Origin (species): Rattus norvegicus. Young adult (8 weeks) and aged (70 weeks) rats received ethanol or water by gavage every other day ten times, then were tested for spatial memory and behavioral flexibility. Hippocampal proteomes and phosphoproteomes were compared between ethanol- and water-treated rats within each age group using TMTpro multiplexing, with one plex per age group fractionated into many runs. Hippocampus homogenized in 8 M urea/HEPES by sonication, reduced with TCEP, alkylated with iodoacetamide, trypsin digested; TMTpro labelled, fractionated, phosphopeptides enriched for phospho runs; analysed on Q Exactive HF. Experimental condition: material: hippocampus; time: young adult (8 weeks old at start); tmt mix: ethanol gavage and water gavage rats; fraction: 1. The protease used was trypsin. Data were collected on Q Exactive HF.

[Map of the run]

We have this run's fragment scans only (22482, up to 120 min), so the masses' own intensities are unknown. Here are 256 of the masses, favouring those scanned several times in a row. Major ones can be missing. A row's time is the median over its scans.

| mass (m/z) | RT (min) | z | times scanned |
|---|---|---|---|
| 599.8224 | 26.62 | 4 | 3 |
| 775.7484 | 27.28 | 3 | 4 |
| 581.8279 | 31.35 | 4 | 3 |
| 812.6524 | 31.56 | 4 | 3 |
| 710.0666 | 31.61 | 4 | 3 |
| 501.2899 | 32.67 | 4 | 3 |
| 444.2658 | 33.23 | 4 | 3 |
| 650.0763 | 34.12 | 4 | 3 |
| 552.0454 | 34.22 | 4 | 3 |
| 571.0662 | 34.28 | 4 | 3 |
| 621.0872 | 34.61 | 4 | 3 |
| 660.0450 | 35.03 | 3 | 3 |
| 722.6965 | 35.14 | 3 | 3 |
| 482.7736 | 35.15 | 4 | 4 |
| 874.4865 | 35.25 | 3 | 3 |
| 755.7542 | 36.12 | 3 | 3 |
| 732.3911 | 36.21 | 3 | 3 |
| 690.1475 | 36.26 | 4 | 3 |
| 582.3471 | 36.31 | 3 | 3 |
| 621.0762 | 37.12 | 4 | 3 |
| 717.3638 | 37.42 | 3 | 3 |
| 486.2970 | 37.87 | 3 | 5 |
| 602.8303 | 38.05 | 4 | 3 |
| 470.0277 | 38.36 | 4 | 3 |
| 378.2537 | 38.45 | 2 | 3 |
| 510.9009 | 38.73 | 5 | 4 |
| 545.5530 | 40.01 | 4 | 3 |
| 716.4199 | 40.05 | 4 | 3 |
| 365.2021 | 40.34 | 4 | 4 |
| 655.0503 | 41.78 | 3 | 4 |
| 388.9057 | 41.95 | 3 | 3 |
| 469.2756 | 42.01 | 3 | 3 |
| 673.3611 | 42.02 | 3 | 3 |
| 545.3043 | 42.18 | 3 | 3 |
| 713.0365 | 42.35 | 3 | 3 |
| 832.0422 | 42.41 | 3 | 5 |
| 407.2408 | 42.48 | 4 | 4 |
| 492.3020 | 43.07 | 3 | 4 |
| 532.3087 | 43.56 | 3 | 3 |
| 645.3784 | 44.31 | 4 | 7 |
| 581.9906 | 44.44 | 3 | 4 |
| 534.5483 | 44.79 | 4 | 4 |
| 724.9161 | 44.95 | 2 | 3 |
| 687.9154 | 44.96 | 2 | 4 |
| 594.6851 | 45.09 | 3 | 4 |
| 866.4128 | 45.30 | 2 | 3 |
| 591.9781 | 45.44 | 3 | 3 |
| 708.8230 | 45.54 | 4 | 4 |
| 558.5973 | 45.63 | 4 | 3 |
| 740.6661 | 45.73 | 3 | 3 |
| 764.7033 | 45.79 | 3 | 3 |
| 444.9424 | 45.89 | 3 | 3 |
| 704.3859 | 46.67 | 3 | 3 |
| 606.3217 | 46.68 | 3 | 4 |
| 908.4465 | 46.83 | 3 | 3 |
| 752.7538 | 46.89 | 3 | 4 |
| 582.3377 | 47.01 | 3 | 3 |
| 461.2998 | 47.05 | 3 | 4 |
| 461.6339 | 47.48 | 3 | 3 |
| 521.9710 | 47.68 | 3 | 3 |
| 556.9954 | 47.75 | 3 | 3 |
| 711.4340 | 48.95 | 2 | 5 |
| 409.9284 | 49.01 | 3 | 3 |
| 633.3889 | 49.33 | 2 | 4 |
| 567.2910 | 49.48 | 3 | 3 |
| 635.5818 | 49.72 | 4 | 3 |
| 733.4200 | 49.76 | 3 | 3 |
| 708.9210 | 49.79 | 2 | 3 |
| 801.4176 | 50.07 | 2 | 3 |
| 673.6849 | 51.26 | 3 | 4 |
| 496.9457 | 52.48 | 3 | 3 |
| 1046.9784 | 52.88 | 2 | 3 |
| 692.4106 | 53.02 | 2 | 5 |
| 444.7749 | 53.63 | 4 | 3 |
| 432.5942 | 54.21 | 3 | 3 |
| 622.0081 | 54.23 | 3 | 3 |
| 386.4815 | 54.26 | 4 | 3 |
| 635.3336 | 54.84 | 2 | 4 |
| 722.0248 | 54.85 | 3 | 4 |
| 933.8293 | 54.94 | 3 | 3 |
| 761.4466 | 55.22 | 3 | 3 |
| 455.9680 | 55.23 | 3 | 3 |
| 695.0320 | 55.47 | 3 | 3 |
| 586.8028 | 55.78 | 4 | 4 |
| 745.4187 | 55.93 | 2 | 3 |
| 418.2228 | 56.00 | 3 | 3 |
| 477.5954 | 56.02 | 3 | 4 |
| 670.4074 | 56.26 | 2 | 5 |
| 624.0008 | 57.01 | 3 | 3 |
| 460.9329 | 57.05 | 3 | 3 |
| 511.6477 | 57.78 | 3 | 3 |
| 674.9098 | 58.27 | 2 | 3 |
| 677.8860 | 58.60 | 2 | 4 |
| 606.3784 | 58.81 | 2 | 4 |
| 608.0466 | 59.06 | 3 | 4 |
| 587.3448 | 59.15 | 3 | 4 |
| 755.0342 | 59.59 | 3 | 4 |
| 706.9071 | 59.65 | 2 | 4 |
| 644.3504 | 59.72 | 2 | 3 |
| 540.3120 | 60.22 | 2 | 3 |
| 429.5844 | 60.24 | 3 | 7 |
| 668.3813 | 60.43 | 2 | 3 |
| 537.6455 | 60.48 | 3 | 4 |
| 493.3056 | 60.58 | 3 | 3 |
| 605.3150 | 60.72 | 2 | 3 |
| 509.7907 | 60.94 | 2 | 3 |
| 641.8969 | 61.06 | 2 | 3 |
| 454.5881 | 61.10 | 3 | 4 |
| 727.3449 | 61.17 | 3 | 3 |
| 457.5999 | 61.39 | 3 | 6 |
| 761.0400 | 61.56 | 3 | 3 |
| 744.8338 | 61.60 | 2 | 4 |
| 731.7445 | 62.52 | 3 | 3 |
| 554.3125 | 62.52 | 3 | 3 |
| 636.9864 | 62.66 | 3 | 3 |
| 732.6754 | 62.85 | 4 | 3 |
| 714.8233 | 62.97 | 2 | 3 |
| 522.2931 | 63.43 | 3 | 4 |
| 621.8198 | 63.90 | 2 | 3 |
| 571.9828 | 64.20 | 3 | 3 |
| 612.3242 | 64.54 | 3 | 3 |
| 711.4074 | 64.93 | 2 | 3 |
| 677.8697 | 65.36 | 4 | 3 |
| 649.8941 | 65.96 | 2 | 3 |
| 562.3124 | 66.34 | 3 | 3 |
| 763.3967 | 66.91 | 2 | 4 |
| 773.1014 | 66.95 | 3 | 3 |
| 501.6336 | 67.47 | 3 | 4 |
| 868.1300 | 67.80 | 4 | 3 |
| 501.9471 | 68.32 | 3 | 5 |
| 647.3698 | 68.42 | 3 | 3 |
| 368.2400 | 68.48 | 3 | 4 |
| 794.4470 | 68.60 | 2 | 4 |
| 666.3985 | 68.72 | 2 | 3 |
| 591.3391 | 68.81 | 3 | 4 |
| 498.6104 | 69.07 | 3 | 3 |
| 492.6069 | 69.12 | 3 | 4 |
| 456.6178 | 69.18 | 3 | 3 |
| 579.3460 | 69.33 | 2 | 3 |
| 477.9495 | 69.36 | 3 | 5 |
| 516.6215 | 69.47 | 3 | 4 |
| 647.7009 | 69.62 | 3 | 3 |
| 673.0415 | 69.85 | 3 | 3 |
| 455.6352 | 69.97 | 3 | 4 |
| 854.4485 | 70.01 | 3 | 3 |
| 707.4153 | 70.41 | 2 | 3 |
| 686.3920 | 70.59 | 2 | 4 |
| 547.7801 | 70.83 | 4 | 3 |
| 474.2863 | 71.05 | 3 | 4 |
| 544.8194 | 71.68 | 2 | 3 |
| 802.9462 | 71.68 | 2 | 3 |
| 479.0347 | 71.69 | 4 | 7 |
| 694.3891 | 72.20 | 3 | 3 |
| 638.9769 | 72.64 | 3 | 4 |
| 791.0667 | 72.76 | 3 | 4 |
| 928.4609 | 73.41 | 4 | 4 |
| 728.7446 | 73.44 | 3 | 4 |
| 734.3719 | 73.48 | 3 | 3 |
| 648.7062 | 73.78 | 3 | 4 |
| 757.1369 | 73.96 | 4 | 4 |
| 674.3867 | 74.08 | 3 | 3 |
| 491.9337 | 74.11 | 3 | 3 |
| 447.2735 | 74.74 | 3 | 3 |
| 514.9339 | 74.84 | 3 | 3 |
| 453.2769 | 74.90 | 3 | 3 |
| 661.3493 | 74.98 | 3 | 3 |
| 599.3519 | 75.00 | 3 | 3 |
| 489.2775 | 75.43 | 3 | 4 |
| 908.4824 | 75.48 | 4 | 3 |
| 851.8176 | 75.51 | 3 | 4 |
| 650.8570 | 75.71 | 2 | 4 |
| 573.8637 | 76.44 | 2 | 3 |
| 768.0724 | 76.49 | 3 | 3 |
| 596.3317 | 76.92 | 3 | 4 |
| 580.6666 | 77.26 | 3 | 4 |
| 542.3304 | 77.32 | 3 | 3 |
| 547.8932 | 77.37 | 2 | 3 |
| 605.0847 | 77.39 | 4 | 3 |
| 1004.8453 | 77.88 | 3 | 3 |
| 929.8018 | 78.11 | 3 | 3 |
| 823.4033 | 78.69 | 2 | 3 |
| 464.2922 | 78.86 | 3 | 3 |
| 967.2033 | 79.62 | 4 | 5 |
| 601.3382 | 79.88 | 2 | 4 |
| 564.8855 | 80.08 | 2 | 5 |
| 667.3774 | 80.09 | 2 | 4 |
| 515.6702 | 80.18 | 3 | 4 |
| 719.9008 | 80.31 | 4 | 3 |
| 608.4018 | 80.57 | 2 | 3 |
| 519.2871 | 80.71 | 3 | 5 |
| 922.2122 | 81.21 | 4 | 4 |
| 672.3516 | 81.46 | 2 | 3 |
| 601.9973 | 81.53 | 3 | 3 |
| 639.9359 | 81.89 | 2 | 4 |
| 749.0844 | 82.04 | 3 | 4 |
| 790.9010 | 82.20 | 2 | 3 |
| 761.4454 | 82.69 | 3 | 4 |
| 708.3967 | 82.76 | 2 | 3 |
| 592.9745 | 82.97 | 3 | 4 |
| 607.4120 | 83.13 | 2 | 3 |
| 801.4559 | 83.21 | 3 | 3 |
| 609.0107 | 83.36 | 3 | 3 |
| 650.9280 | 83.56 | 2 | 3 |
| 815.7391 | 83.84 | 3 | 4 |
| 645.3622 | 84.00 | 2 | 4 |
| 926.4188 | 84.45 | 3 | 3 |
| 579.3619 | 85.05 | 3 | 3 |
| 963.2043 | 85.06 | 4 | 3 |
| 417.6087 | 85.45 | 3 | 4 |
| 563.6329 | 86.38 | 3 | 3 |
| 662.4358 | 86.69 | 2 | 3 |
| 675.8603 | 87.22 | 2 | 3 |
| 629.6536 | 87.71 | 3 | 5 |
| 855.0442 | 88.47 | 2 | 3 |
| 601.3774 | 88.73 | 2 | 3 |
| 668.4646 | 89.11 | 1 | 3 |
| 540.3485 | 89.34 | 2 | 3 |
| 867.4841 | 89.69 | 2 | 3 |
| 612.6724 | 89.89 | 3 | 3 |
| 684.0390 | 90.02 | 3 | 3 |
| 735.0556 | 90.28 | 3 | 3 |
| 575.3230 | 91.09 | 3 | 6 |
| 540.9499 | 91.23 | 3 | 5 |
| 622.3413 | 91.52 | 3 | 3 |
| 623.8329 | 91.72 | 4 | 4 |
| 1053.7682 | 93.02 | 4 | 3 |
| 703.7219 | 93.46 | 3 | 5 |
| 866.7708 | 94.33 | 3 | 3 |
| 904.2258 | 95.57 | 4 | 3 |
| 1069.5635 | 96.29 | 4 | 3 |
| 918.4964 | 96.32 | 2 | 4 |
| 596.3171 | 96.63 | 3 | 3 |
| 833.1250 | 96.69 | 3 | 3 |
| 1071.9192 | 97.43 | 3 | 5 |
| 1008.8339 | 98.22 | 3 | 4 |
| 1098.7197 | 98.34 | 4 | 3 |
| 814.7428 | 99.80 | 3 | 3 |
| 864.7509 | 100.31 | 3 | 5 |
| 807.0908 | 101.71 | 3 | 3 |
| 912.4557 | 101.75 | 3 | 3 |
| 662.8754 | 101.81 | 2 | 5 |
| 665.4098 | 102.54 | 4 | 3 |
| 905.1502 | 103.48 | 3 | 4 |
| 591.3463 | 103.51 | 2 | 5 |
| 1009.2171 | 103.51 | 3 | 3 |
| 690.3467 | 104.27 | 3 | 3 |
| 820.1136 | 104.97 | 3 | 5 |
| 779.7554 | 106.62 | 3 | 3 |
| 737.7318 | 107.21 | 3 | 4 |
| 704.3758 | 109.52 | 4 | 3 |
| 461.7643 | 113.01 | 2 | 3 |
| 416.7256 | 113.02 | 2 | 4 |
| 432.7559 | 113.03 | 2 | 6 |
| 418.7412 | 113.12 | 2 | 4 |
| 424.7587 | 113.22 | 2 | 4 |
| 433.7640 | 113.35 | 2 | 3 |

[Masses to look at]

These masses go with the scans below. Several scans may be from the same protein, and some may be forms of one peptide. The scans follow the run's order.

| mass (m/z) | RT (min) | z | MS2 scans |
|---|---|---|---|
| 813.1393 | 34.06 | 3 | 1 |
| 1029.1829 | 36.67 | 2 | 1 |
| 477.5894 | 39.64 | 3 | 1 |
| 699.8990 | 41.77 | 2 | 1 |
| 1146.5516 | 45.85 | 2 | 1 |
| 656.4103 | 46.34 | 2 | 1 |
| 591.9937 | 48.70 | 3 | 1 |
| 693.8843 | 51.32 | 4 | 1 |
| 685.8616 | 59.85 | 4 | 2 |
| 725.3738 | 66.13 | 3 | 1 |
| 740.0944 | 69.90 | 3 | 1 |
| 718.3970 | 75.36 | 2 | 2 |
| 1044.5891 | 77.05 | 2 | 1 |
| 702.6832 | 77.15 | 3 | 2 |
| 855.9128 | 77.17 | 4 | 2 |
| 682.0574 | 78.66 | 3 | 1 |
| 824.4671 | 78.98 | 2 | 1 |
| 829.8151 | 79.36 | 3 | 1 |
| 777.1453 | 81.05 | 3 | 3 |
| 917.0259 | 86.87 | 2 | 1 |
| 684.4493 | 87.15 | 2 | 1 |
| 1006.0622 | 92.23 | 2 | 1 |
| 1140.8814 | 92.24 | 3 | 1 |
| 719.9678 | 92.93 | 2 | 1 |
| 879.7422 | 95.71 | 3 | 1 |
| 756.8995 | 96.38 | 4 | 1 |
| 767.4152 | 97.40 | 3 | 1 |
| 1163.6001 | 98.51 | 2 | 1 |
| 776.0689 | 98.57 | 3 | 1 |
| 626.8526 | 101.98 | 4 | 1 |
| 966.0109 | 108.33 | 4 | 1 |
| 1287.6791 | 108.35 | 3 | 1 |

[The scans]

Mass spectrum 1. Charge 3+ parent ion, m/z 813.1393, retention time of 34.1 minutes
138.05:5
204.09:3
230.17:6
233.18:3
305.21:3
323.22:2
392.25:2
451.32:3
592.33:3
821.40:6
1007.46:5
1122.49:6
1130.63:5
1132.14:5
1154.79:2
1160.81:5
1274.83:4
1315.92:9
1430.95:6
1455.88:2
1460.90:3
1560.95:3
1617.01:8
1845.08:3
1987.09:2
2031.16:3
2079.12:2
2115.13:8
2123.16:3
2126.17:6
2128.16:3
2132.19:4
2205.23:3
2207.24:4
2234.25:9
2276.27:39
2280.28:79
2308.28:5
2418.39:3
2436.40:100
Assigned peaks:
y3	1315.92
y6	1617.01
y4	1430.95
b6	821.40
b9	1122.49
b8	1007.46
y1	451.32
cleaved tag	305.21
b3	592.33
b11	1987.09
b1	392.25
Ranking:
1. (+304.21)-SAEGGDADDK(+304.21)K(+304.21)K(+304.21) - very likely
Protein: Plasma membrane calcium-transporting ATPase 2 (Atp2b2, P11506)

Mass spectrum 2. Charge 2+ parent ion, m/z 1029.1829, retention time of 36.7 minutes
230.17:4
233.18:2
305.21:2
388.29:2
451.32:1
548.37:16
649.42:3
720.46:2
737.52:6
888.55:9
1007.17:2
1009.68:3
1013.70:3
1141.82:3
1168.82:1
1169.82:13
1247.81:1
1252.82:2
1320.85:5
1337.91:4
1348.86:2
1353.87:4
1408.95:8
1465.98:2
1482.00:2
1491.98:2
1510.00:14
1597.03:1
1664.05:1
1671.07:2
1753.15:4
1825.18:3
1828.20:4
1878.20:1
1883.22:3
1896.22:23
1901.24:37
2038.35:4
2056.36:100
Assigned peaks:
y2	548.37
b6	1510.00
b2	1169.82
y6	888.55
b5	1408.95
b1	737.52
y7	1320.85
b4	1337.91
y3	649.42
a2	1141.82
a6	1482.00
cleaved tag	305.21
b6-H2O	1491.98
y4	720.46
y1	451.32
Ranking:
1. (+304.21)-K(+304.21)K(+304.21)PAATPK(+304.21) - near certain
Protein: Histone H1.0 (H1-0, P43278)

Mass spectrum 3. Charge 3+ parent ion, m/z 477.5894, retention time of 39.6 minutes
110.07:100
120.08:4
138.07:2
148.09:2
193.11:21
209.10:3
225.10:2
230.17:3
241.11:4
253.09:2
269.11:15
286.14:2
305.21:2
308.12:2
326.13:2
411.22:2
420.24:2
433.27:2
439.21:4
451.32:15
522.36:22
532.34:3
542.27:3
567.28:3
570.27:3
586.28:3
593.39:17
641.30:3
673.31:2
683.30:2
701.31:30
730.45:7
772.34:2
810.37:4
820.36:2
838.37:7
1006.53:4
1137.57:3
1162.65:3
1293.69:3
Assigned peaks:
immonium H	110.07
b6	701.31
y2	522.36
y3	593.39
b2	269.11
y1	451.32
b7	838.37
y4	730.45
a7	810.37
b4	439.21
a2	241.11
immonium F	120.08
y9	1293.69
int(HA)	209.10
y8	1162.65
b5	586.28
a6	673.31
b3	326.13
cleaved tag	305.21
b6-H2O	683.30
int(DH)	253.09
a4	411.22
b7-H2O	820.36
int(DH-CO)	225.10
b3-H2O	308.12
Ranking:
1. HMGLFDHAAK(+304.21) - near certain
Protein: Isocitrate dehydrogenase [NAD] subunit alpha, mitochondrial (Idh3a, Q99NA5)

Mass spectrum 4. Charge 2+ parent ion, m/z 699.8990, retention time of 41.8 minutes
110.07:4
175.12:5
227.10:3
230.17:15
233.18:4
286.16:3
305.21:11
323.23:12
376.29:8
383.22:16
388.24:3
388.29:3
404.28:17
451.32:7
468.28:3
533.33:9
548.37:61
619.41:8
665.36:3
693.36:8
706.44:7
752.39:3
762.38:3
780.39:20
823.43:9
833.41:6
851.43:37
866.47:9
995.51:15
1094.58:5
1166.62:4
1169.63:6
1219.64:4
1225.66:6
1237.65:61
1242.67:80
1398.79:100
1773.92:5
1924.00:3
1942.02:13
Assigned peaks:
prec	1398.79
y2	548.37
b5	851.43
b4	780.39
b1	404.28
y6	995.51
cleaved tag	305.21
b2	533.33
a5	823.43
y5	866.47
a1	376.29
y3	619.41
b3	693.36
y4	706.44
y1	451.32
b5-H2O	833.41
a4	752.39
a3	665.36
b4-H2O	762.38
Ranking:
1. (+304.21)-VEC(+57.02)SAPK(+304.21) - near certain
Protein: G protein-regulated inducer of neurite outgrowth 1 (Gprin1, A0A8I6AJM0)

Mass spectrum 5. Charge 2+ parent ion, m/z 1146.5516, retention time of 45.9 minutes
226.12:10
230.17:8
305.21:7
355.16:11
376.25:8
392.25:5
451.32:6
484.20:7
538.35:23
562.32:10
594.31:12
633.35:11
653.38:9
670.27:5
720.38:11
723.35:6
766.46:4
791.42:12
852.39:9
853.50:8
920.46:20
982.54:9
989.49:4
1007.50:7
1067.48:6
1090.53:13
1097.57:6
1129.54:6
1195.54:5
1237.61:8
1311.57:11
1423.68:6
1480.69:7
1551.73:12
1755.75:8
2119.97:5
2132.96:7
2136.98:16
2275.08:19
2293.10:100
Assigned peaks:
y2	538.35
b3	594.31
y6	982.54
y3	653.38
b5	852.39
y5	853.50
cleaved tag	305.21
b7	1067.48
b4	723.35
y10-NH3	1423.68
y1	451.32
y7	1097.57
b8	1195.54
b1	392.25
y4	766.46
Ranking:
1. (+304.21)-SSDEETNQDESLDSK(+304.21) - near certain
Protein: Protein sel-1 homolog 1 (Sel1l, Q80Z70)

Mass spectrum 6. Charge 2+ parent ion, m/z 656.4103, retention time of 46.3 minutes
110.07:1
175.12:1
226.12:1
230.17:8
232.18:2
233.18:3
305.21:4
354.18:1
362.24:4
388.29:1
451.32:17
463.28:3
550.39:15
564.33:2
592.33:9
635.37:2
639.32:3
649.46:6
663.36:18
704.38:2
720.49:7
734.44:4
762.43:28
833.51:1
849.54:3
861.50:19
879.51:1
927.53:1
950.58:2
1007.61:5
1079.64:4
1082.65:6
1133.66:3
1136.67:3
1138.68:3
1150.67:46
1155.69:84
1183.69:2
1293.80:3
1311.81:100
Assigned peaks:
prec	1311.81
b5	762.43
b6	861.50
b4	663.36
y1	451.32
y2	550.39
b3	592.33
y4	720.49
y3	649.46
cleaved tag	305.21
a5	734.44
b1	362.24
y5	849.54
b2	463.28
y6	950.58
a4	635.37
a3	564.33
a6	833.51
Ranking:
1. (+304.21)-GTEAVVK(+304.21) - near certain
Protein: Plasma membrane calcium-transporting ATPase 2 (Atp2b2, P11506)

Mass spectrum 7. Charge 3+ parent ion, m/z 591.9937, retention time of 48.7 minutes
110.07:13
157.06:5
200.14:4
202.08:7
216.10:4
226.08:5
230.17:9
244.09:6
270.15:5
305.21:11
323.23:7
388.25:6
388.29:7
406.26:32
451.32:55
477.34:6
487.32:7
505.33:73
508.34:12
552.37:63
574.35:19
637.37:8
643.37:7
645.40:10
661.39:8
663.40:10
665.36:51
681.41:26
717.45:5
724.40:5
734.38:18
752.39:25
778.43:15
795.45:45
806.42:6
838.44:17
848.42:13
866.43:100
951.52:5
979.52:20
Assigned peaks:
b5	866.43
b2	505.33
y2	552.37
y1	451.32
b3	665.36
y4	795.45
b1	406.26
y3	681.41
b4	752.39
b6	979.52
b4-H2O	734.38
a5	838.44
y4-NH3	778.43
b5-H2O	848.42
cleaved tag	305.21
y3-H2O	663.40
a3	637.37
b2-H2O	487.32
int(SN)	202.08
int(NE)	244.09
a2	477.34
a6	951.52
a4	724.40
int(NE-H2O)	226.08
int(NE-CO)	216.10
Ranking:
1. (+304.21)-TVC(+57.02)SNINETK(+304.21) - near certain
Protein: Phosphatidylinositol 3,4,5-trisphosphate-dependent Rac exchanger 1 protein (Prex1, A0A8I6GLR6)

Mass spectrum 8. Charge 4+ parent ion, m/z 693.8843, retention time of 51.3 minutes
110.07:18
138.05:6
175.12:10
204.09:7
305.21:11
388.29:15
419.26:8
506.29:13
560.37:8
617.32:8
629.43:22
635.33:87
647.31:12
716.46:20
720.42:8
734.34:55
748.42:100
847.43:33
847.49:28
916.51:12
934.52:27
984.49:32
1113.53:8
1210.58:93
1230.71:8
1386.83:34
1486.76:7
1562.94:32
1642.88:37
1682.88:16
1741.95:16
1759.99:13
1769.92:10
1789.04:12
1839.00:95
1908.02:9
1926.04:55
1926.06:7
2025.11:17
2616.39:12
Assigned peaks:
b4	748.42
y14	1839.00
y11	1210.58
b3	635.33
y7	734.34
y15	1926.04
y12	1642.88
y8	847.43
b9	1562.94
y9	984.49
b5	847.49
b6	934.52
int(PVK(+304.21))	629.43
int(SPVK(+304.21))	716.46
immonium H	110.07
y16	2025.11
y13	1741.95
b2	506.29
b11	1789.04
y6	647.31
b6-H2O	916.51
cleaved tag	305.21
y1	175.12
y15-H2O	1908.02
a4	720.42
y10	1113.53
b1	419.26
b3-H2O	617.32
Ranking:
1. (+304.21)-NSELVSPVK(+304.21)PEHLSSGQAER - near certain
Protein: G protein-regulated inducer of neurite outgrowth 1 (Gprin1, A0A8I6AJM0)

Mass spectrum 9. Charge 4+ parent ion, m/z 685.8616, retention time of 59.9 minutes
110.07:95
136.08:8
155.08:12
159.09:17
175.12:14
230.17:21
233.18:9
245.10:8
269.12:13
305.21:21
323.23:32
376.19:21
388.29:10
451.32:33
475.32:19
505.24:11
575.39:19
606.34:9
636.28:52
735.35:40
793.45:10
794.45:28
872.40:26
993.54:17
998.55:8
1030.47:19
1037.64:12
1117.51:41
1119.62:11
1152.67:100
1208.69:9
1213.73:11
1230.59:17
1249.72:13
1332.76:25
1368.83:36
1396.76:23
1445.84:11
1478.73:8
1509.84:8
Assigned peaks:
immonium H	110.07
y6	636.28
y11	1117.51
y7	735.35
y8	872.40
cleaved tag	305.21
y4	376.19
y10	1030.47
y12	1230.59
y1	175.12
y5	505.24
b3	606.34
Ranking:
1. (+304.21)-SVDK(+304.21)DPM(+15.99)LLSGTHVMEGSGR - near certain
Protein: Plasma membrane calcium-transporting ATPase 2 (Atp2b2, P11506)

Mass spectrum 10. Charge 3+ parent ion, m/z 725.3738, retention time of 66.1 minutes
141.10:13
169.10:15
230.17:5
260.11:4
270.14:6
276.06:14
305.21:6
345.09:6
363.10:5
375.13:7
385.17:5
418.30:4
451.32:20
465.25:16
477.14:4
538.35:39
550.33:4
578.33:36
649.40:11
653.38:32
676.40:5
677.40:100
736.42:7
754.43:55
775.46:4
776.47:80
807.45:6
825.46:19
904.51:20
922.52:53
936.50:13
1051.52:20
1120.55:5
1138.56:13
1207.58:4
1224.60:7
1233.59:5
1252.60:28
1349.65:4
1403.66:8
Assigned peaks:
b3	677.40
b4	776.47
y4	754.43
y6	922.52
y2	538.35
b2	578.33
y3	653.38
b8	1252.60
y1	451.32
b6	1051.52
y6-H2O	904.51
y5	825.46
b1	465.25
int(PA)	169.10
int(C(+57.02)D)	276.06
b7	1138.56
b5	936.50
int(PA-CO)	141.10
a3	649.40
b10-NH3	1403.66
y4-H2O	736.42
int(VC(+57.02)D)	375.13
a8	1224.60
int(C(+57.02)DS-H2O)	345.09
y5-H2O	807.45
int(PAT)	270.14
cleaved tag	305.21
b7-H2O	1120.55
int(PATD)	385.17
int(C(+57.02)DS)	363.10
a2	550.33
b9	1349.65
int(VC(+57.02))	260.11
int(C(+57.02)DSN)	477.14
Ranking:
1. (+304.21)-C(+57.02)LVVC(+57.02)DSNPATDSK(+304.21) - near certain
Protein: Similar to cerebellin 4 (Cbln4, A6KKW1)

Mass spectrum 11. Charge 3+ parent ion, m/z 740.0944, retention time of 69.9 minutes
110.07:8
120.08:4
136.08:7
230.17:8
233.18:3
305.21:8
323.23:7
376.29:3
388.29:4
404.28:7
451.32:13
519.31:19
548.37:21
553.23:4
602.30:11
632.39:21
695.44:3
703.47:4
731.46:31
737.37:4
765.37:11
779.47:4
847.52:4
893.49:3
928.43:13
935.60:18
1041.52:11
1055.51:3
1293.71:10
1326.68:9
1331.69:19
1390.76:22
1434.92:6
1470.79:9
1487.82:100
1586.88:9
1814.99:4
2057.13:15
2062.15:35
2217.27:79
Assigned peaks:
y12	1487.82
b4	731.46
y11	1390.76
b3	632.39
b2	519.31
y6	935.60
y1	451.32
y10	1293.71
y12-NH3	1470.79
y13	1586.88
cleaved tag	305.21
b1	404.28
y15	1814.99
a4	703.47
int(PPGGEN(+0.98))	553.23
a1	376.29
Ranking:
1. (+304.21)-VDIVPPGGEN(+0.98)AGSLRK(+304.21) - very likely
Protein: G protein-regulated inducer of neurite outgrowth 1 (Gprin1, A0A8I6AJM0)

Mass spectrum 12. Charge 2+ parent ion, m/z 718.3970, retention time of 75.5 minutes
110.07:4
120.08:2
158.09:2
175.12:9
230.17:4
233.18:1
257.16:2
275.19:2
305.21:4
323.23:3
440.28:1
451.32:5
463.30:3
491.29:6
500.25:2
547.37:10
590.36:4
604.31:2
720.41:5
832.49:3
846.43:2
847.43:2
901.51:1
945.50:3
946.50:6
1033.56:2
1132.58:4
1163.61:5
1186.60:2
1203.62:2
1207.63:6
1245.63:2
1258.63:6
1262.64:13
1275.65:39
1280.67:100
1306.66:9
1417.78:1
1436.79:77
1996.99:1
Assigned peaks:
y1	175.12
b1	491.29
cleaved tag	305.21
b2	590.36
y8	945.50
a1	463.30
b4	832.49
y5	604.31
y7	846.43
b6	1033.56
y1-NH3	158.09
y2-NH3	257.16
y4-NH3	500.25
b5-H2O	901.51
Ranking:
1. (+304.21)-WVEISNEVR - very likely
Protein: Nucleolar transcription factor 1 (Ubtf, P25977)

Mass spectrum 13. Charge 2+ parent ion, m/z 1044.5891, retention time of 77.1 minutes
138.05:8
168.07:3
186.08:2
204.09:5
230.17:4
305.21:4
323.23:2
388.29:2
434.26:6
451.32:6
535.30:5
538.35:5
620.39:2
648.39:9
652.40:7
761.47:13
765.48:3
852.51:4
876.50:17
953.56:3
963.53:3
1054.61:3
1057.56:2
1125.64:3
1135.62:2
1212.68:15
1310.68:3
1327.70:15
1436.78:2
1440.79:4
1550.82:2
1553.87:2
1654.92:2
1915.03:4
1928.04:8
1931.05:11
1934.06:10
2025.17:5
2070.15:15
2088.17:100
Assigned peaks:
prec	2088.17
b5	876.50
y9	1212.68
y10	1327.70
b4	761.47
b3	648.39
y3	652.40
b1	434.26
y1	451.32
y2	538.35
b2	535.30
y11	1440.79
y5	852.51
cleaved tag	305.21
b6	963.53
y6	953.56
y8	1125.64
y4	765.48
y7	1054.61
y10-NH3	1310.68
y13	1654.92
a3	620.39
b12	1550.82
b11	1436.78
b8	1135.62
y12	1553.87
Ranking:
1. (+304.21)-ETLLN(+0.98)SATTSLNSK(+304.21) - near certain
Protein: T-complex protein 1 subunit delta (Cct4, Q7TPB1)

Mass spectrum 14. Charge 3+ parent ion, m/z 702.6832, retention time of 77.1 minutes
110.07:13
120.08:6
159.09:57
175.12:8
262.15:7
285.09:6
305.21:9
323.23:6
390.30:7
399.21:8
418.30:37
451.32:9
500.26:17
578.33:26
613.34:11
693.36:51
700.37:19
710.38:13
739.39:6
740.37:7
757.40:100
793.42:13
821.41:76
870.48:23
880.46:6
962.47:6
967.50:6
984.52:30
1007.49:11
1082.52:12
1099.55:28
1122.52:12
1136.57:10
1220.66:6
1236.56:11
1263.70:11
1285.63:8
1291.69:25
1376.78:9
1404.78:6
Assigned peaks:
y7	757.40
b4	821.41
immonium W	159.09
b3	693.36
b1	418.30
y9	984.52
y10	1099.55
b2	578.33
y8	870.48
y6	700.37
y4	500.26
a4	793.42
immonium H	110.07
y10-NH3	1082.52
b6	1122.52
y5	613.34
b7	1236.56
b5	1007.49
cleaved tag	305.21
y1	175.12
y3	399.21
y11	1285.63
y2	262.15
y7-NH3	740.37
a1	390.30
y9-NH3	967.50
y7-H2O	739.39
Ranking:
1. (+304.21)-IC(+57.02)DQWDNLGSLTHSR - near certain
Protein: Alpha-actinin-4 (Actn4, Q9QXQ0)

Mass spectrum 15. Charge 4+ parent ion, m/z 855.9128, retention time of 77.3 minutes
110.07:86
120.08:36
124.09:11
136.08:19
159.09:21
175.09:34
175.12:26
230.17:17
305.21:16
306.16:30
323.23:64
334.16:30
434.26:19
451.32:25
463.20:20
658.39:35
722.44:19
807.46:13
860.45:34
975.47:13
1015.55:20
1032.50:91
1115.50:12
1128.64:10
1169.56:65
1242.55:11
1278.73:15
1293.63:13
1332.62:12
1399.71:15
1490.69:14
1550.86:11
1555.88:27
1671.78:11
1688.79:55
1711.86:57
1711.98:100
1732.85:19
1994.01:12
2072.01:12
Assigned peaks:
y9	1032.50
immonium H	110.07
y10	1169.56
y15	1688.79
immonium F	120.08
y5	658.39
y7	860.45
y1	175.12
immonium W	159.09
b12	1732.85
immonium Y	136.08
cleaved tag	305.21
y13	1490.69
y8	975.47
y11	1332.62
Ranking:
1. (+304.21)-FWEVISDEHGIDPTGTYHGDSDLQLER - very likely
Protein: Tubulin beta-4B chain (Tubb4b, Q6P9T8)

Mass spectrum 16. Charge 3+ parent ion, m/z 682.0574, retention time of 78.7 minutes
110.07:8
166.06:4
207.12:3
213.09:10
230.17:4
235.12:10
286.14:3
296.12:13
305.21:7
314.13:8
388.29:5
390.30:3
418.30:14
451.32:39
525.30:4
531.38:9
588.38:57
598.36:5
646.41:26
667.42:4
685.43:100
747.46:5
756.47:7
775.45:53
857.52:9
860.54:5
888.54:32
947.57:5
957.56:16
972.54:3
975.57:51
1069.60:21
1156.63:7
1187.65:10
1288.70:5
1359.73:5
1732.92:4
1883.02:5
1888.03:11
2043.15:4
Assigned peaks:
y3	685.43
y2	588.38
b4	775.45
b6	975.57
y1	451.32
b5	888.54
b3	646.41
y7	1069.60
b6-H2O	957.56
b1	418.30
int(PDT-H2O)	296.12
int(PH)	235.12
int(PD)	213.09
b8	1187.65
y5	857.52
b2	531.38
immonium H	110.07
int(PDT)	314.13
cleaved tag	305.21
y4	756.47
y8	1156.63
a4	747.46
a6	947.57
b9	1288.70
a5	860.54
b10	1359.73
y3-H2O	667.42
int(PH-CO)	207.12
a1	390.30
y6	972.54
Ranking:
1. (+304.21)-LLDELSPDTAPHK(+304.21) - near certain
Protein: Ferrochelatase (Fech, A0A8I6GEM4)

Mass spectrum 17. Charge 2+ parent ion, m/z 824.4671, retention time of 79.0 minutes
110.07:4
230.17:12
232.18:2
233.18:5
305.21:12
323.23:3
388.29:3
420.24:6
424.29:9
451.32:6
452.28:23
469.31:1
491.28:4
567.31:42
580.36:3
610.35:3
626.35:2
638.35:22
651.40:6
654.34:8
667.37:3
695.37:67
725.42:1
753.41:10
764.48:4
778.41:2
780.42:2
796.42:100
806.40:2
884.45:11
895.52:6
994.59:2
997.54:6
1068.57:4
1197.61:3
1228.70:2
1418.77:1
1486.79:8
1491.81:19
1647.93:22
Assigned peaks:
prec	1647.93
cleaved tag	305.21
b5	884.45
b4	753.41
b3	654.34
y3	651.40
b6	997.54
y1	451.32
b1	420.24
y5	895.52
b7	1068.57
b2	491.28
y4	764.48
y2	580.36
b8	1197.61
y6	994.59
y8	1228.70
a3	626.35
a4	725.42
Ranking:
1. (+304.21)-DAYVMIAEK(+304.21) - near certain
Protein: Phosphatidylinositol 3,4,5-trisphosphate-dependent Rac exchanger 1 protein (Prex1, A0A8I6GLR6)

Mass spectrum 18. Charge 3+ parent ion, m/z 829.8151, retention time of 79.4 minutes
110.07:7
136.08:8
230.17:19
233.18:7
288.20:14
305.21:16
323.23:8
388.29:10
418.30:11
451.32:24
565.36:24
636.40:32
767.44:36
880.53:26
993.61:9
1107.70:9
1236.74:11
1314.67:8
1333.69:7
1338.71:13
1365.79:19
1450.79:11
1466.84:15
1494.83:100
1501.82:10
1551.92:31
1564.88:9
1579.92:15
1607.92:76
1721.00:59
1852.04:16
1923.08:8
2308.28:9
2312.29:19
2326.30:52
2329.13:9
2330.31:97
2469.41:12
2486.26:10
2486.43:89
Assigned peaks:
b7	1494.83
b8	1607.92
b9	1721.00
y4	767.44
y3	636.40
y5	880.53
y2	565.36
y1	451.32
b6	1365.79
b10	1852.04
cleaved tag	305.21
a8	1579.92
a7	1466.84
b1	418.30
b5	1236.74
y6	993.61
b4	1107.70
b11	1923.08
Ranking:
1. (+304.21)-IQK(+304.21)EEEEILMANK(+304.21) - near certain
Protein: Angiomotin (Amot, A0A0G2JX94)

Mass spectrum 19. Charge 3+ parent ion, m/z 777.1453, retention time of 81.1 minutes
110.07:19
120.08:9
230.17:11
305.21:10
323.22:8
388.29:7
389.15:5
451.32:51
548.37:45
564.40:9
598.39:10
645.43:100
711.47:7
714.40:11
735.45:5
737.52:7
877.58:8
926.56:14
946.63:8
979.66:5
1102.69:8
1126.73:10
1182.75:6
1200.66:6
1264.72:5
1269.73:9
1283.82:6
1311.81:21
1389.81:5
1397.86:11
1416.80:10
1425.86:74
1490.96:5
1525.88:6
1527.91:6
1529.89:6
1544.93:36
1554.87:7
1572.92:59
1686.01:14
Assigned peaks:
y3	645.43
y1	451.32
y2	548.37
cleaved tag	305.21
immonium F	120.08
b1	737.52
b5	1182.75
Ranking:
1. (+304.21)-K(+304.21)QIFGQNFIPPK(+304.21) - very likely
Protein: Plasma membrane calcium-transporting ATPase 2 (Atp2b2, P11506)

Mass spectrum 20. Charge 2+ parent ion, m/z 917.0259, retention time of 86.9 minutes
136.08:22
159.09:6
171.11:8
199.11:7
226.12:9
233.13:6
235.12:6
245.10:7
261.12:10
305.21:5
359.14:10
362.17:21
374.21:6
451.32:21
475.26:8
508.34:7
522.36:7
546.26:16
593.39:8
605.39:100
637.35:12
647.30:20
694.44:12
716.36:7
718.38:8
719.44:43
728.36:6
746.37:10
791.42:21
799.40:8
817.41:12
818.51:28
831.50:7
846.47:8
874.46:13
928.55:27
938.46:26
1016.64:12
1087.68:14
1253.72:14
Assigned peaks:
y3	605.39
y4	719.44
y5	818.51
immonium Y	136.08
y1	451.32
b3	362.17
b6	647.30
int(PYLGD)	546.26
y8	1087.68
y7	1016.64
b8	817.41
int(PY)	261.12
b7	746.37
a2	171.11
a7	718.38
b4	475.26
b8-H2O	799.40
b2	199.11
y2	508.34
int(PYL)	374.21
b7-H2O	728.36
int(PY-CO)	233.13
cleaved tag	305.21
Ranking:
1. TPYLGDVAVVVNPGK(+304.21) - near certain
Protein: Dihydropyrimidinase-related protein 5 (Dpysl5, Q9JHU0)

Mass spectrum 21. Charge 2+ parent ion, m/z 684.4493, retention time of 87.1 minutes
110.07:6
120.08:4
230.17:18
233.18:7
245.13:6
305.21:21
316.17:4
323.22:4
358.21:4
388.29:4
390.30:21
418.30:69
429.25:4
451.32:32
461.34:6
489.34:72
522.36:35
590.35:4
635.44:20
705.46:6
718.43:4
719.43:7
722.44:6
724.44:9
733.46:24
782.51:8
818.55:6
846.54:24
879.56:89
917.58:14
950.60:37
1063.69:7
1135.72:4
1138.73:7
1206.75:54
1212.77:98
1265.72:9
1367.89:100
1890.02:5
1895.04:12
Assigned peaks:
prec	1367.89
y5	879.56
b2	489.34
b1	418.30
y6	950.60
y2	522.36
y1	451.32
b4	733.46
b5	846.54
a1	390.30
cleaved tag	305.21
y3	635.44
b6	917.58
y4	782.51
int(PF)	245.13
a4	705.46
a5	818.55
a2	461.34
int(APFL)	429.25
int(PFL)	358.21
immonium F	120.08
int(APF)	316.17
Ranking:
1. (+304.21)-IAPFLAK(+304.21) - likely
2. (+304.21)-LAPFIAK(+304.21) - long shot
Protein: Ferrochelatase (Fech, A0A8I6GEM4)

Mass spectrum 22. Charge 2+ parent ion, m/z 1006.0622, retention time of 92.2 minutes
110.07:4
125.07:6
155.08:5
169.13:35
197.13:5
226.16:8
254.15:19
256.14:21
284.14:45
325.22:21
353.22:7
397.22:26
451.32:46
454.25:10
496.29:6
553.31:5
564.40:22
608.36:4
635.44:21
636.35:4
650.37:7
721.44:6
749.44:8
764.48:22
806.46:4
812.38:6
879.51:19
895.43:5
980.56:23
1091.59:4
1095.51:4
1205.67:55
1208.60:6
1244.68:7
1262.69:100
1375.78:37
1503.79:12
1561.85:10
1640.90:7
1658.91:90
Assigned peaks:
y9	1262.69
y12	1658.91
y8	1205.67
y1	451.32
int(PW)	284.14
y10	1375.78
int(PV-CO)	169.13
int(PWL)	397.22
y6	980.56
y4	764.48
y2	564.40
y3	635.44
int(PW-CO)	256.14
a4	325.22
b3	254.15
y5	879.51
y11	1561.85
int(PWLG)	454.25
b7	749.44
a3	226.16
int(PVPWLG)	650.37
y9-H2O	1244.68
y12-H2O	1640.90
b4	353.22
a7	721.44
int(VPWL)	496.29
int(GP)	155.08
int(PV)	197.13
b8	806.46
b6	636.35
a6	608.36
y7-NH3	1091.59
Ranking:
1. VGPVPWLGPQTDEAIK(+304.21) - near certain
Protein: Ferrochelatase (Fech, A0A8I6GEM4)

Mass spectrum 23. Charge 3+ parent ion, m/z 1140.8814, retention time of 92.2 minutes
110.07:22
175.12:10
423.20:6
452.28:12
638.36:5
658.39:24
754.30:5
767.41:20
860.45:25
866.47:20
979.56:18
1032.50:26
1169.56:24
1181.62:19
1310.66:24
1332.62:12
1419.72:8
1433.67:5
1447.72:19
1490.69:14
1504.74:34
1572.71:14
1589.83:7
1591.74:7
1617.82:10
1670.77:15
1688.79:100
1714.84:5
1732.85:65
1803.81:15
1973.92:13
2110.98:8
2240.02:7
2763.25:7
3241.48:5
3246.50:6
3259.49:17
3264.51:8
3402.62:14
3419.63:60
The same neutral mass as scan 15, at another charge, but 15 min later. The peaks in common include that scan's y1, y5, y7, y9, y10, y11, y13 and y15.
Assigned peaks:
y15	1688.79
b12	1732.85
b10	1504.74
y9	1032.50
y7	860.45
y5	658.39
y10	1169.56
b8	1310.66
immonium H	110.07
b4	866.47
b3	767.41
b9	1447.72
b7	1181.62
b5	979.56
y15-H2O	1670.77
y16	1803.81
y13	1490.69
y18	1973.92
y11	1332.62
b1	452.28
b11	1617.82
y1	175.12
y19	2110.98
a9	1419.72
a11	1589.83
b22	2763.25
y20	2240.02
y14	1591.74
int(HGID)	423.20
b26	3246.50
y12	1433.67
b12-H2O	1714.84
b2	638.36
Ranking:
1. (+304.21)-FWEVISDEHGIDPTGTYHGDSDLQLER - near certain
Protein: Tubulin beta-4B chain (Tubb4b, Q6P9T8)

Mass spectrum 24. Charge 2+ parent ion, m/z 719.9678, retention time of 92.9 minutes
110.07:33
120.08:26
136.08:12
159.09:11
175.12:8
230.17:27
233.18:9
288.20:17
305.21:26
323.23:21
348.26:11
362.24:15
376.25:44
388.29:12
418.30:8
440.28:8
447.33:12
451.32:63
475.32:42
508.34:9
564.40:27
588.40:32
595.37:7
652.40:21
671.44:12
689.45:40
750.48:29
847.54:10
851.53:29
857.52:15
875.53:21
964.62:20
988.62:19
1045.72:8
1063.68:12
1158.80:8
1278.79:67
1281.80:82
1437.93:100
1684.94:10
Assigned peaks:
y1	451.32
b1	376.25
b2	475.32
b4	689.45
b3	588.40
y4	851.53
y3	750.48
y2	564.40
cleaved tag	305.21
b5	875.53
y5	964.62
b6	988.62
b5-H2O	857.52
a2	447.33
b4-H2O	671.44
y6	1063.68
immonium W	159.09
a1	348.26
a5	847.54
Ranking:
1. (+304.21)-AVLTWIK(+304.21) - near certain
Protein: Kelch repeat and BTB (POZ) domain containing 3 (Predicted), isoform CRA_a (Kbtbd3, A6KQJ4)

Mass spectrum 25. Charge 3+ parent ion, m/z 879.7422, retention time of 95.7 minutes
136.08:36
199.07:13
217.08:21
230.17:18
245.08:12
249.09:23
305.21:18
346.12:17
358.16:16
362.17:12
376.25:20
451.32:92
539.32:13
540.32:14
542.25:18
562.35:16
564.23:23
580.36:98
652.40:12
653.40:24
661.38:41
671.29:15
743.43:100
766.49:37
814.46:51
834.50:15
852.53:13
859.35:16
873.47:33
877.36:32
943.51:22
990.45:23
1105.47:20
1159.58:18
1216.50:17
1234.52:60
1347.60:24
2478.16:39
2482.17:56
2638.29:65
Assigned peaks:
y3	743.43
y2	580.36
y1	451.32
b11	1234.52
y4	814.46
immonium Y	136.08
b8	877.36
b12	1347.60
b5	564.23
b2	249.09
b9	990.45
y5	943.51
int(SE)	217.08
b10	1105.47
int(PSELD)	542.25
y7	1159.58
cleaved tag	305.21
int(SEE)	346.12
b11-H2O	1216.50
y2-H2O	562.35
int(ELD)	358.16
b8-H2O	859.35
int(PSELDE)	671.29
int(SE-H2O)	199.07
b3	362.17
int(DE)	245.08
Ranking:
1. M(+15.99)TLSDPSELDELMSEEAYEK(+304.21) - near certain
Protein: Glycine cleavage system H protein, mitochondrial (Gcsh, Q5I0P2)

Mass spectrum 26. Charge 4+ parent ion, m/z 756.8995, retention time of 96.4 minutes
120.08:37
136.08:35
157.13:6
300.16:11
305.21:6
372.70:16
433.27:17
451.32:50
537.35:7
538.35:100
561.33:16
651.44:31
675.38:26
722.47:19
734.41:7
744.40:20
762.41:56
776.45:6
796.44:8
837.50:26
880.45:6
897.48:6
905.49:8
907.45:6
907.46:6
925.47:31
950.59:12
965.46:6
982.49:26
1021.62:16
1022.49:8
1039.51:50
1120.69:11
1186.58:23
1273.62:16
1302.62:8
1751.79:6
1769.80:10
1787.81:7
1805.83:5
Assigned peaks:
y2	538.35
b4	762.41
b7	1039.51
y1	451.32
immonium F	120.08
immonium Y	136.08
y3	651.44
b5	925.47
y5	837.50
b3	675.38
b6	982.49
b8	1186.58
b4-H2O	744.40
y4	722.47
b1	433.27
b9	1273.62
b2	561.33
y7	1021.62
y6	950.59
y8	1120.69
int(ALD)	300.16
b7-NH3	1022.49
b14-H2O	1787.81
a4	734.41
b6-NH3	965.46
b5-H2O	907.46
a5	897.48
cleaved tag	305.21
b14	1805.83
Ranking:
1. (+304.21)-QQNSYGGFSSTQDTVVALDALSK(+304.21) - near certain
Protein: Alpha-1-inhibitor 3 (A1i3, P14046)

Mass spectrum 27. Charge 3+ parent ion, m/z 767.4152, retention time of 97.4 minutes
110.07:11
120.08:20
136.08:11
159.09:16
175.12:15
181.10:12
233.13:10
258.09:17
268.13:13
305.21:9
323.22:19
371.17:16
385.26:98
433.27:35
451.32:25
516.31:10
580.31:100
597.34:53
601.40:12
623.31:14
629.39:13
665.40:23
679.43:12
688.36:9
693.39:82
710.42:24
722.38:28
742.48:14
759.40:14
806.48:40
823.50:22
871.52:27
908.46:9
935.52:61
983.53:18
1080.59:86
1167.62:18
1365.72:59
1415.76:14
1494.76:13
Assigned peaks:
b2	580.31
y3	385.26
y9	1080.59
b3	693.39
b5	935.52
y12	1365.72
y5	597.34
b4	806.48
b1	433.27
b5-CH4SO	871.52
y6	710.42
a3	665.40
y7	823.50
y8	983.53
y10	1167.62
int(PC(+57.02))	258.09
int(PC(+57.02)L)	371.17
y1	175.12
b4-CH4SO	742.48
y13	1494.76
b3-CH4SO	629.39
b2-CH4SO	516.31
cleaved tag	305.21
Ranking:
1. (+304.21)-QM(+15.99)IIEPTSPC(+57.02)LLPDPLR - near certain
Protein: Mitochondrial import inner membrane translocase subunit TIM50 (Timm50, D3ZJX5)

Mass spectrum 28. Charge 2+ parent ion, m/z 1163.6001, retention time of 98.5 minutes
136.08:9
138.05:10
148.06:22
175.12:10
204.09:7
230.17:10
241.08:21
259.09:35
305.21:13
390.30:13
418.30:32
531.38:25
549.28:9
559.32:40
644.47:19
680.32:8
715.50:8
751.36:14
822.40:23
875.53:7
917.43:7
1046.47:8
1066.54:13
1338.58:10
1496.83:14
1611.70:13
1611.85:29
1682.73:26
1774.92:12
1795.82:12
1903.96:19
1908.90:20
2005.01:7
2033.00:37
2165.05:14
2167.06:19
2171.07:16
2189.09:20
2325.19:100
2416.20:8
Assigned peaks:
y5	559.32
b1	418.30
y14	1682.73
b2	531.38
y16	1908.90
b3	644.47
cleaved tag	305.21
a1	390.30
y13	1611.70
y15	1795.82
y1	175.12
y11	1338.58
immonium Y	136.08
b4	715.50
y9	1046.47
y8	917.43
b5	875.53
Ranking:
1. (+304.21)-ILIAC(+57.02)LYEENEDGEVVR - near certain
Protein: Vesicular inhibitory amino acid transporter (Slc32a1, O35458)

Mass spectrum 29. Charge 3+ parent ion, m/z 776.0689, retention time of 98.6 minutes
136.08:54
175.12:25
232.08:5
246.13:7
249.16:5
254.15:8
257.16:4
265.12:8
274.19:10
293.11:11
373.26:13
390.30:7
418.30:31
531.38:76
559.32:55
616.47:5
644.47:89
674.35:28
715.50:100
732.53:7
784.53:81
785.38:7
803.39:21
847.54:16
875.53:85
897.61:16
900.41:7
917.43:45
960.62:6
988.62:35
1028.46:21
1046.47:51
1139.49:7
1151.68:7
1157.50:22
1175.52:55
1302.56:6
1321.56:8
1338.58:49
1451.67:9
The same neutral mass as scan 28, in a different charge state and at about the same time. Recurring here: that scan's b3, b4, b5, y1, y5, y8, y9 and y11.
Assigned peaks:
b4	715.50
b3	644.47
b5	875.53
b2	531.38
y10	1175.52
y5	559.32
immonium Y	136.08
y9	1046.47
y11	1338.58
y8	917.43
b6	988.62
b1	418.30
y6	674.35
y1	175.12
y10-H2O	1157.50
y7	803.39
y9-H2O	1028.46
a5	847.54
y3	373.26
int(YE)	293.11
y2	274.19
y12	1451.67
y11-NH3	1321.56
int(YE-CO)	265.12
a1	390.30
y8-NH3	900.41
y7-H2O	785.38
b7	1151.68
a6	960.62
a3	616.47
int(AC(+57.02))	232.08
y2-NH3	257.16
Ranking:
1. (+304.21)-ILIAC(+57.02)LYEENEDGEVVR - near certain
Protein: Vesicular inhibitory amino acid transporter (Slc32a1, O35458)

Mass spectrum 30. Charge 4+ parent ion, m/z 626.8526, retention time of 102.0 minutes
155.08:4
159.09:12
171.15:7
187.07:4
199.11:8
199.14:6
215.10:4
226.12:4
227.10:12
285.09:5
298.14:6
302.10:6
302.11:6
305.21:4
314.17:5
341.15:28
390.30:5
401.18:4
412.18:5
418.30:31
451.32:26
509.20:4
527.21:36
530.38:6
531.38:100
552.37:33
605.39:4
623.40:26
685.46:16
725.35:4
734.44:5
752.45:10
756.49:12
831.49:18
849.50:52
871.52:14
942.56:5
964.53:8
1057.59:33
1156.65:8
Assigned peaks:
b2	531.38
y5	849.50
int(PGADAD)	527.21
b8	1057.59
y2	552.37
b1	418.30
int(PGAD)	341.15
y3	623.40
y1	451.32
y5-H2O	831.49
b4	685.46
b6	871.52
int(PE)	227.10
immonium W	159.09
b5	756.49
y4	752.45
y6	964.53
int(PE-CO)	199.11
b9	1156.65
int(VV-CO)	171.15
int(WD)	302.11
int(VV)	199.14
int(DAD)	302.10
int(PEA)	298.14
int(DVV)	314.17
int(PGADA)	412.18
b7	942.56
a1	390.30
y4-H2O	734.44
int(PGA)	226.12
int(VWD)	401.18
int(PG)	155.08
y3-H2O	605.39
cleaved tag	305.21
int(DV)	215.10
int(AD)	187.07
Ranking:
1. (+304.21)-IIPGADADVVVWDPEATK(+304.21) - near certain
Protein: Dihydropyrimidinase-related protein 5 (Dpysl5, Q9JHU0)

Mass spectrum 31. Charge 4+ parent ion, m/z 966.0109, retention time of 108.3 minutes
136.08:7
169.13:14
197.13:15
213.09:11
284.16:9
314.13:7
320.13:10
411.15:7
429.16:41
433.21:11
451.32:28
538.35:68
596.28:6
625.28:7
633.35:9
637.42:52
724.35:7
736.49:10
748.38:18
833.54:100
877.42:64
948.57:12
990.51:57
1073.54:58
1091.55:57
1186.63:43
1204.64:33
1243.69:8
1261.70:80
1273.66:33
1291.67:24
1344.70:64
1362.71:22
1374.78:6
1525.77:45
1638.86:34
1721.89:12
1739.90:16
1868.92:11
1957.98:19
Assigned peaks:
y5	833.54
y9	1261.70
y2	538.35
b6	877.42
b11-H2O	1344.70
b8-H2O	1073.54
b7	990.51
b8	1091.55
y3	637.42
b12	1525.77
b9-H2O	1186.63
int(PDTD)	429.16
b13	1638.86
b9	1204.64
b10-H2O	1273.66
y1	451.32
b10	1291.67
b11	1362.71
b16	1957.98
b5	748.38
b14	1739.90
int(PV)	197.13
int(PV-CO)	169.13
y6	948.57
y29²⁺	1721.89
b15-H2O	1868.92
int(ITM(+15.99)A)	433.21
int(PD)	213.09
y4	736.49
int(TM(+15.99)A)	320.13
b4	633.35
y9-H2O	1243.69
int(PDTDPV)	625.28
immonium Y	136.08
int(PDT)	314.13
y10	1374.78
Ranking:
1. (+304.21)-GGVDDEITLSAYITM(+15.99)ALLESSLPDTDPVVSK(+304.21) - near certain
Protein: Alpha-1-inhibitor 3 (A1i3, P14046) (or a close relative)

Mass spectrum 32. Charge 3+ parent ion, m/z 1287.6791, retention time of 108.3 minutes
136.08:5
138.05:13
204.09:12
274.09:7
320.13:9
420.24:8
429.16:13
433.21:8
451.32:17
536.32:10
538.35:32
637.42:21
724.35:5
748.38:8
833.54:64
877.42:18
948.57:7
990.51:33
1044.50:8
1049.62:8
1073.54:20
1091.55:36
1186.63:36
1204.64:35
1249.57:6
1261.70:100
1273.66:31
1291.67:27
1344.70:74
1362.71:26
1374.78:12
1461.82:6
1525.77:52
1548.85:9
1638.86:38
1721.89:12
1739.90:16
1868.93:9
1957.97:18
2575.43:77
Same neutral mass as scan 31, at another charge and at about the same time. The peaks in common include scan 31's y1, y2, y3, y5, y6, y9, y10 and y29²⁺.
Assigned peaks:
y9	1261.70
b11-H2O	1344.70
y5	833.54
b12	1525.77
b13	1638.86
b9-H2O	1186.63
b8	1091.55
b9	1204.64
b7	990.51
y2	538.35
b10-H2O	1273.66
b10	1291.67
b11	1362.71
y3	637.42
b8-H2O	1073.54
b6	877.42
b16	1957.97
y1	451.32
b14	1739.90
int(PDTD)	429.16
y10	1374.78
y29²⁺	1721.89
b15-H2O	1868.93
int(TM(+15.99)A)	320.13
y12	1548.85
y7	1049.62
int(ITM(+15.99)A)	433.21
b5	748.38
y6	948.57
y11	1461.82
immonium Y	136.08
Ranking:
1. (+304.21)-GGVDDEITLSAYITM(+15.99)ALLESSLPDTDPVVSK(+304.21) - near certain
Protein: Alpha-1-inhibitor 3 (A1i3, P14046) (or a close relative)

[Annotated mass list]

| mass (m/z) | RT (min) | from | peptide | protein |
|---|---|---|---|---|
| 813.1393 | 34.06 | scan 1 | (+304.21)-SAEGGDADDK(+304.21)K(+304.21)K(+304.21) | Atp2b2 |
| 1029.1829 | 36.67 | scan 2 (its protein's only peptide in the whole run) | (+304.21)-K(+304.21)K(+304.21)PAATPK(+304.21) | H1-0 (rests on one peptide) |
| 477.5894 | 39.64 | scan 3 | HMGLFDHAAK(+304.21) | Idh3a |
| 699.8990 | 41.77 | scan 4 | (+304.21)-VEC(+57.02)SAPK(+304.21) | Gprin1 |
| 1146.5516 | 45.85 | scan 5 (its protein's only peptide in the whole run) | (+304.21)-SSDEETNQDESLDSK(+304.21) | Sel1l (rests on one peptide) |
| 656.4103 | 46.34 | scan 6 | (+304.21)-GTEAVVK(+304.21) | Atp2b2 |
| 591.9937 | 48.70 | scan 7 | (+304.21)-TVC(+57.02)SNINETK(+304.21) | Prex1 |
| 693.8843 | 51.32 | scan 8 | (+304.21)-NSELVSPVK(+304.21)PEHLSSGQAER | Gprin1 |
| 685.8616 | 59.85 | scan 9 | (+304.21)-SVDK(+304.21)DPM(+15.99)LLSGTHVMEGSGR | Atp2b2 |
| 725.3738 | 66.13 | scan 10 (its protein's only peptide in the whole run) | (+304.21)-C(+57.02)LVVC(+57.02)DSNPATDSK(+304.21) | Cbln4 (rests on one peptide) |
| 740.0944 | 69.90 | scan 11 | (+304.21)-VDIVPPGGEN(+0.98)AGSLRK(+304.21) | Gprin1 |
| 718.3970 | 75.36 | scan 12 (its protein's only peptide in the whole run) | (+304.21)-WVEISNEVR | Ubtf (rests on one peptide) |
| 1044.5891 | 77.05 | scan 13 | (+304.21)-ETLLN(+0.98)SATTSLNSK(+304.21) | Cct4 |
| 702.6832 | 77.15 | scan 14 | (+304.21)-IC(+57.02)DQWDNLGSLTHSR | Actn4 |
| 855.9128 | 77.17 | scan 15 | (+304.21)-FWEVISDEHGIDPTGTYHGDSDLQLER | Tubb4b |
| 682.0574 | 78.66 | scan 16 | (+304.21)-LLDELSPDTAPHK(+304.21) | Fech |
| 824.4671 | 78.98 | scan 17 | (+304.21)-DAYVMIAEK(+304.21) | Prex1 |
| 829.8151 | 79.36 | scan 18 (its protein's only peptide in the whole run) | (+304.21)-IQK(+304.21)EEEEILMANK(+304.21) | Amot (rests on one peptide) |
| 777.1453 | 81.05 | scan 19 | (+304.21)-K(+304.21)QIFGQNFIPPK(+304.21) | Atp2b2 |
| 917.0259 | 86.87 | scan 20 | TPYLGDVAVVVNPGK(+304.21) | Dpysl5 |
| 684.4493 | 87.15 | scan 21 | (+304.21)-IAPFLAK(+304.21) (I or L uncertain) | Fech |
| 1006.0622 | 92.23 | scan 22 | VGPVPWLGPQTDEAIK(+304.21) | Fech |
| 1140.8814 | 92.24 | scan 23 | (+304.21)-FWEVISDEHGIDPTGTYHGDSDLQLER | Tubb4b |
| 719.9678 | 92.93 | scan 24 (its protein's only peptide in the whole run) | (+304.21)-AVLTWIK(+304.21) | Kbtbd3 (rests on one peptide) |
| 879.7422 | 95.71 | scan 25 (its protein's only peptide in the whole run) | M(+15.99)TLSDPSELDELMSEEAYEK(+304.21) | Gcsh (rests on one peptide) |
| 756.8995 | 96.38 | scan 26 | (+304.21)-QQNSYGGFSSTQDTVVALDALSK(+304.21) | A1i3 |
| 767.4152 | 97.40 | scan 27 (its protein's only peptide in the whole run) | (+304.21)-QM(+15.99)IIEPTSPC(+57.02)LLPDPLR | Timm50 (rests on one peptide) |
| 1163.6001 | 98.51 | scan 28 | (+304.21)-ILIAC(+57.02)LYEENEDGEVVR | Slc32a1 |
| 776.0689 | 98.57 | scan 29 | (+304.21)-ILIAC(+57.02)LYEENEDGEVVR | Slc32a1 |
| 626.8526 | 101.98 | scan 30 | (+304.21)-IIPGADADVVVWDPEATK(+304.21) | Dpysl5 |
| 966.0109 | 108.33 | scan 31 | (+304.21)-GGVDDEITLSAYITM(+15.99)ALLESSLPDTDPVVSK(+304.21) | A1i3 (or a close relative) |
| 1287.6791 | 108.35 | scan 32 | (+304.21)-GGVDDEITLSAYITM(+15.99)ALLESSLPDTDPVVSK(+304.21) | A1i3 (or a close relative) |

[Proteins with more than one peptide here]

- Scans 1, 6, 9 and 19: 4 peptides of Plasma membrane calcium-transporting ATPase 2 (Atp2b2, P11506). These scans cover residues 39-45, 79-90, 251-270 and 364-375 of its 1243 residues.
- Scans 4, 8 and 11: 3 peptides of G protein-regulated inducer of neurite outgrowth 1 (Gprin1, A0A8I6AJM0). These scans cover residues 148-154, 172-187 and 350-369 of its 914 residues.
- Scans 7 and 17: 2 peptides of Phosphatidylinositol 3,4,5-trisphosphate-dependent Rac exchanger 1 protein (Prex1, A0A8I6GLR6). These scans cover residues 227-236 and 399-407 of its 1646 residues.
- Scans 16, 21 and 22: 3 peptides of Ferrochelatase (Fech, A0A8I6GEM4). These scans cover residues 137-143, 176-188 and 335-350 of its 453 residues.
- Scans 20 and 30: 2 peptides of Dihydropyrimidinase-related protein 5 (Dpysl5, Q9JHU0). These scans cover residues 394-411 and 490-504 of its 564 residues.
- Scans 26, 31 and 32: 2 peptides of Alpha-1-inhibitor 3 (A1i3, P14046). These scans cover residues 1096-1126 and 1244-1266 of its 1477 residues. 1 of the peptides could also come from a close relative.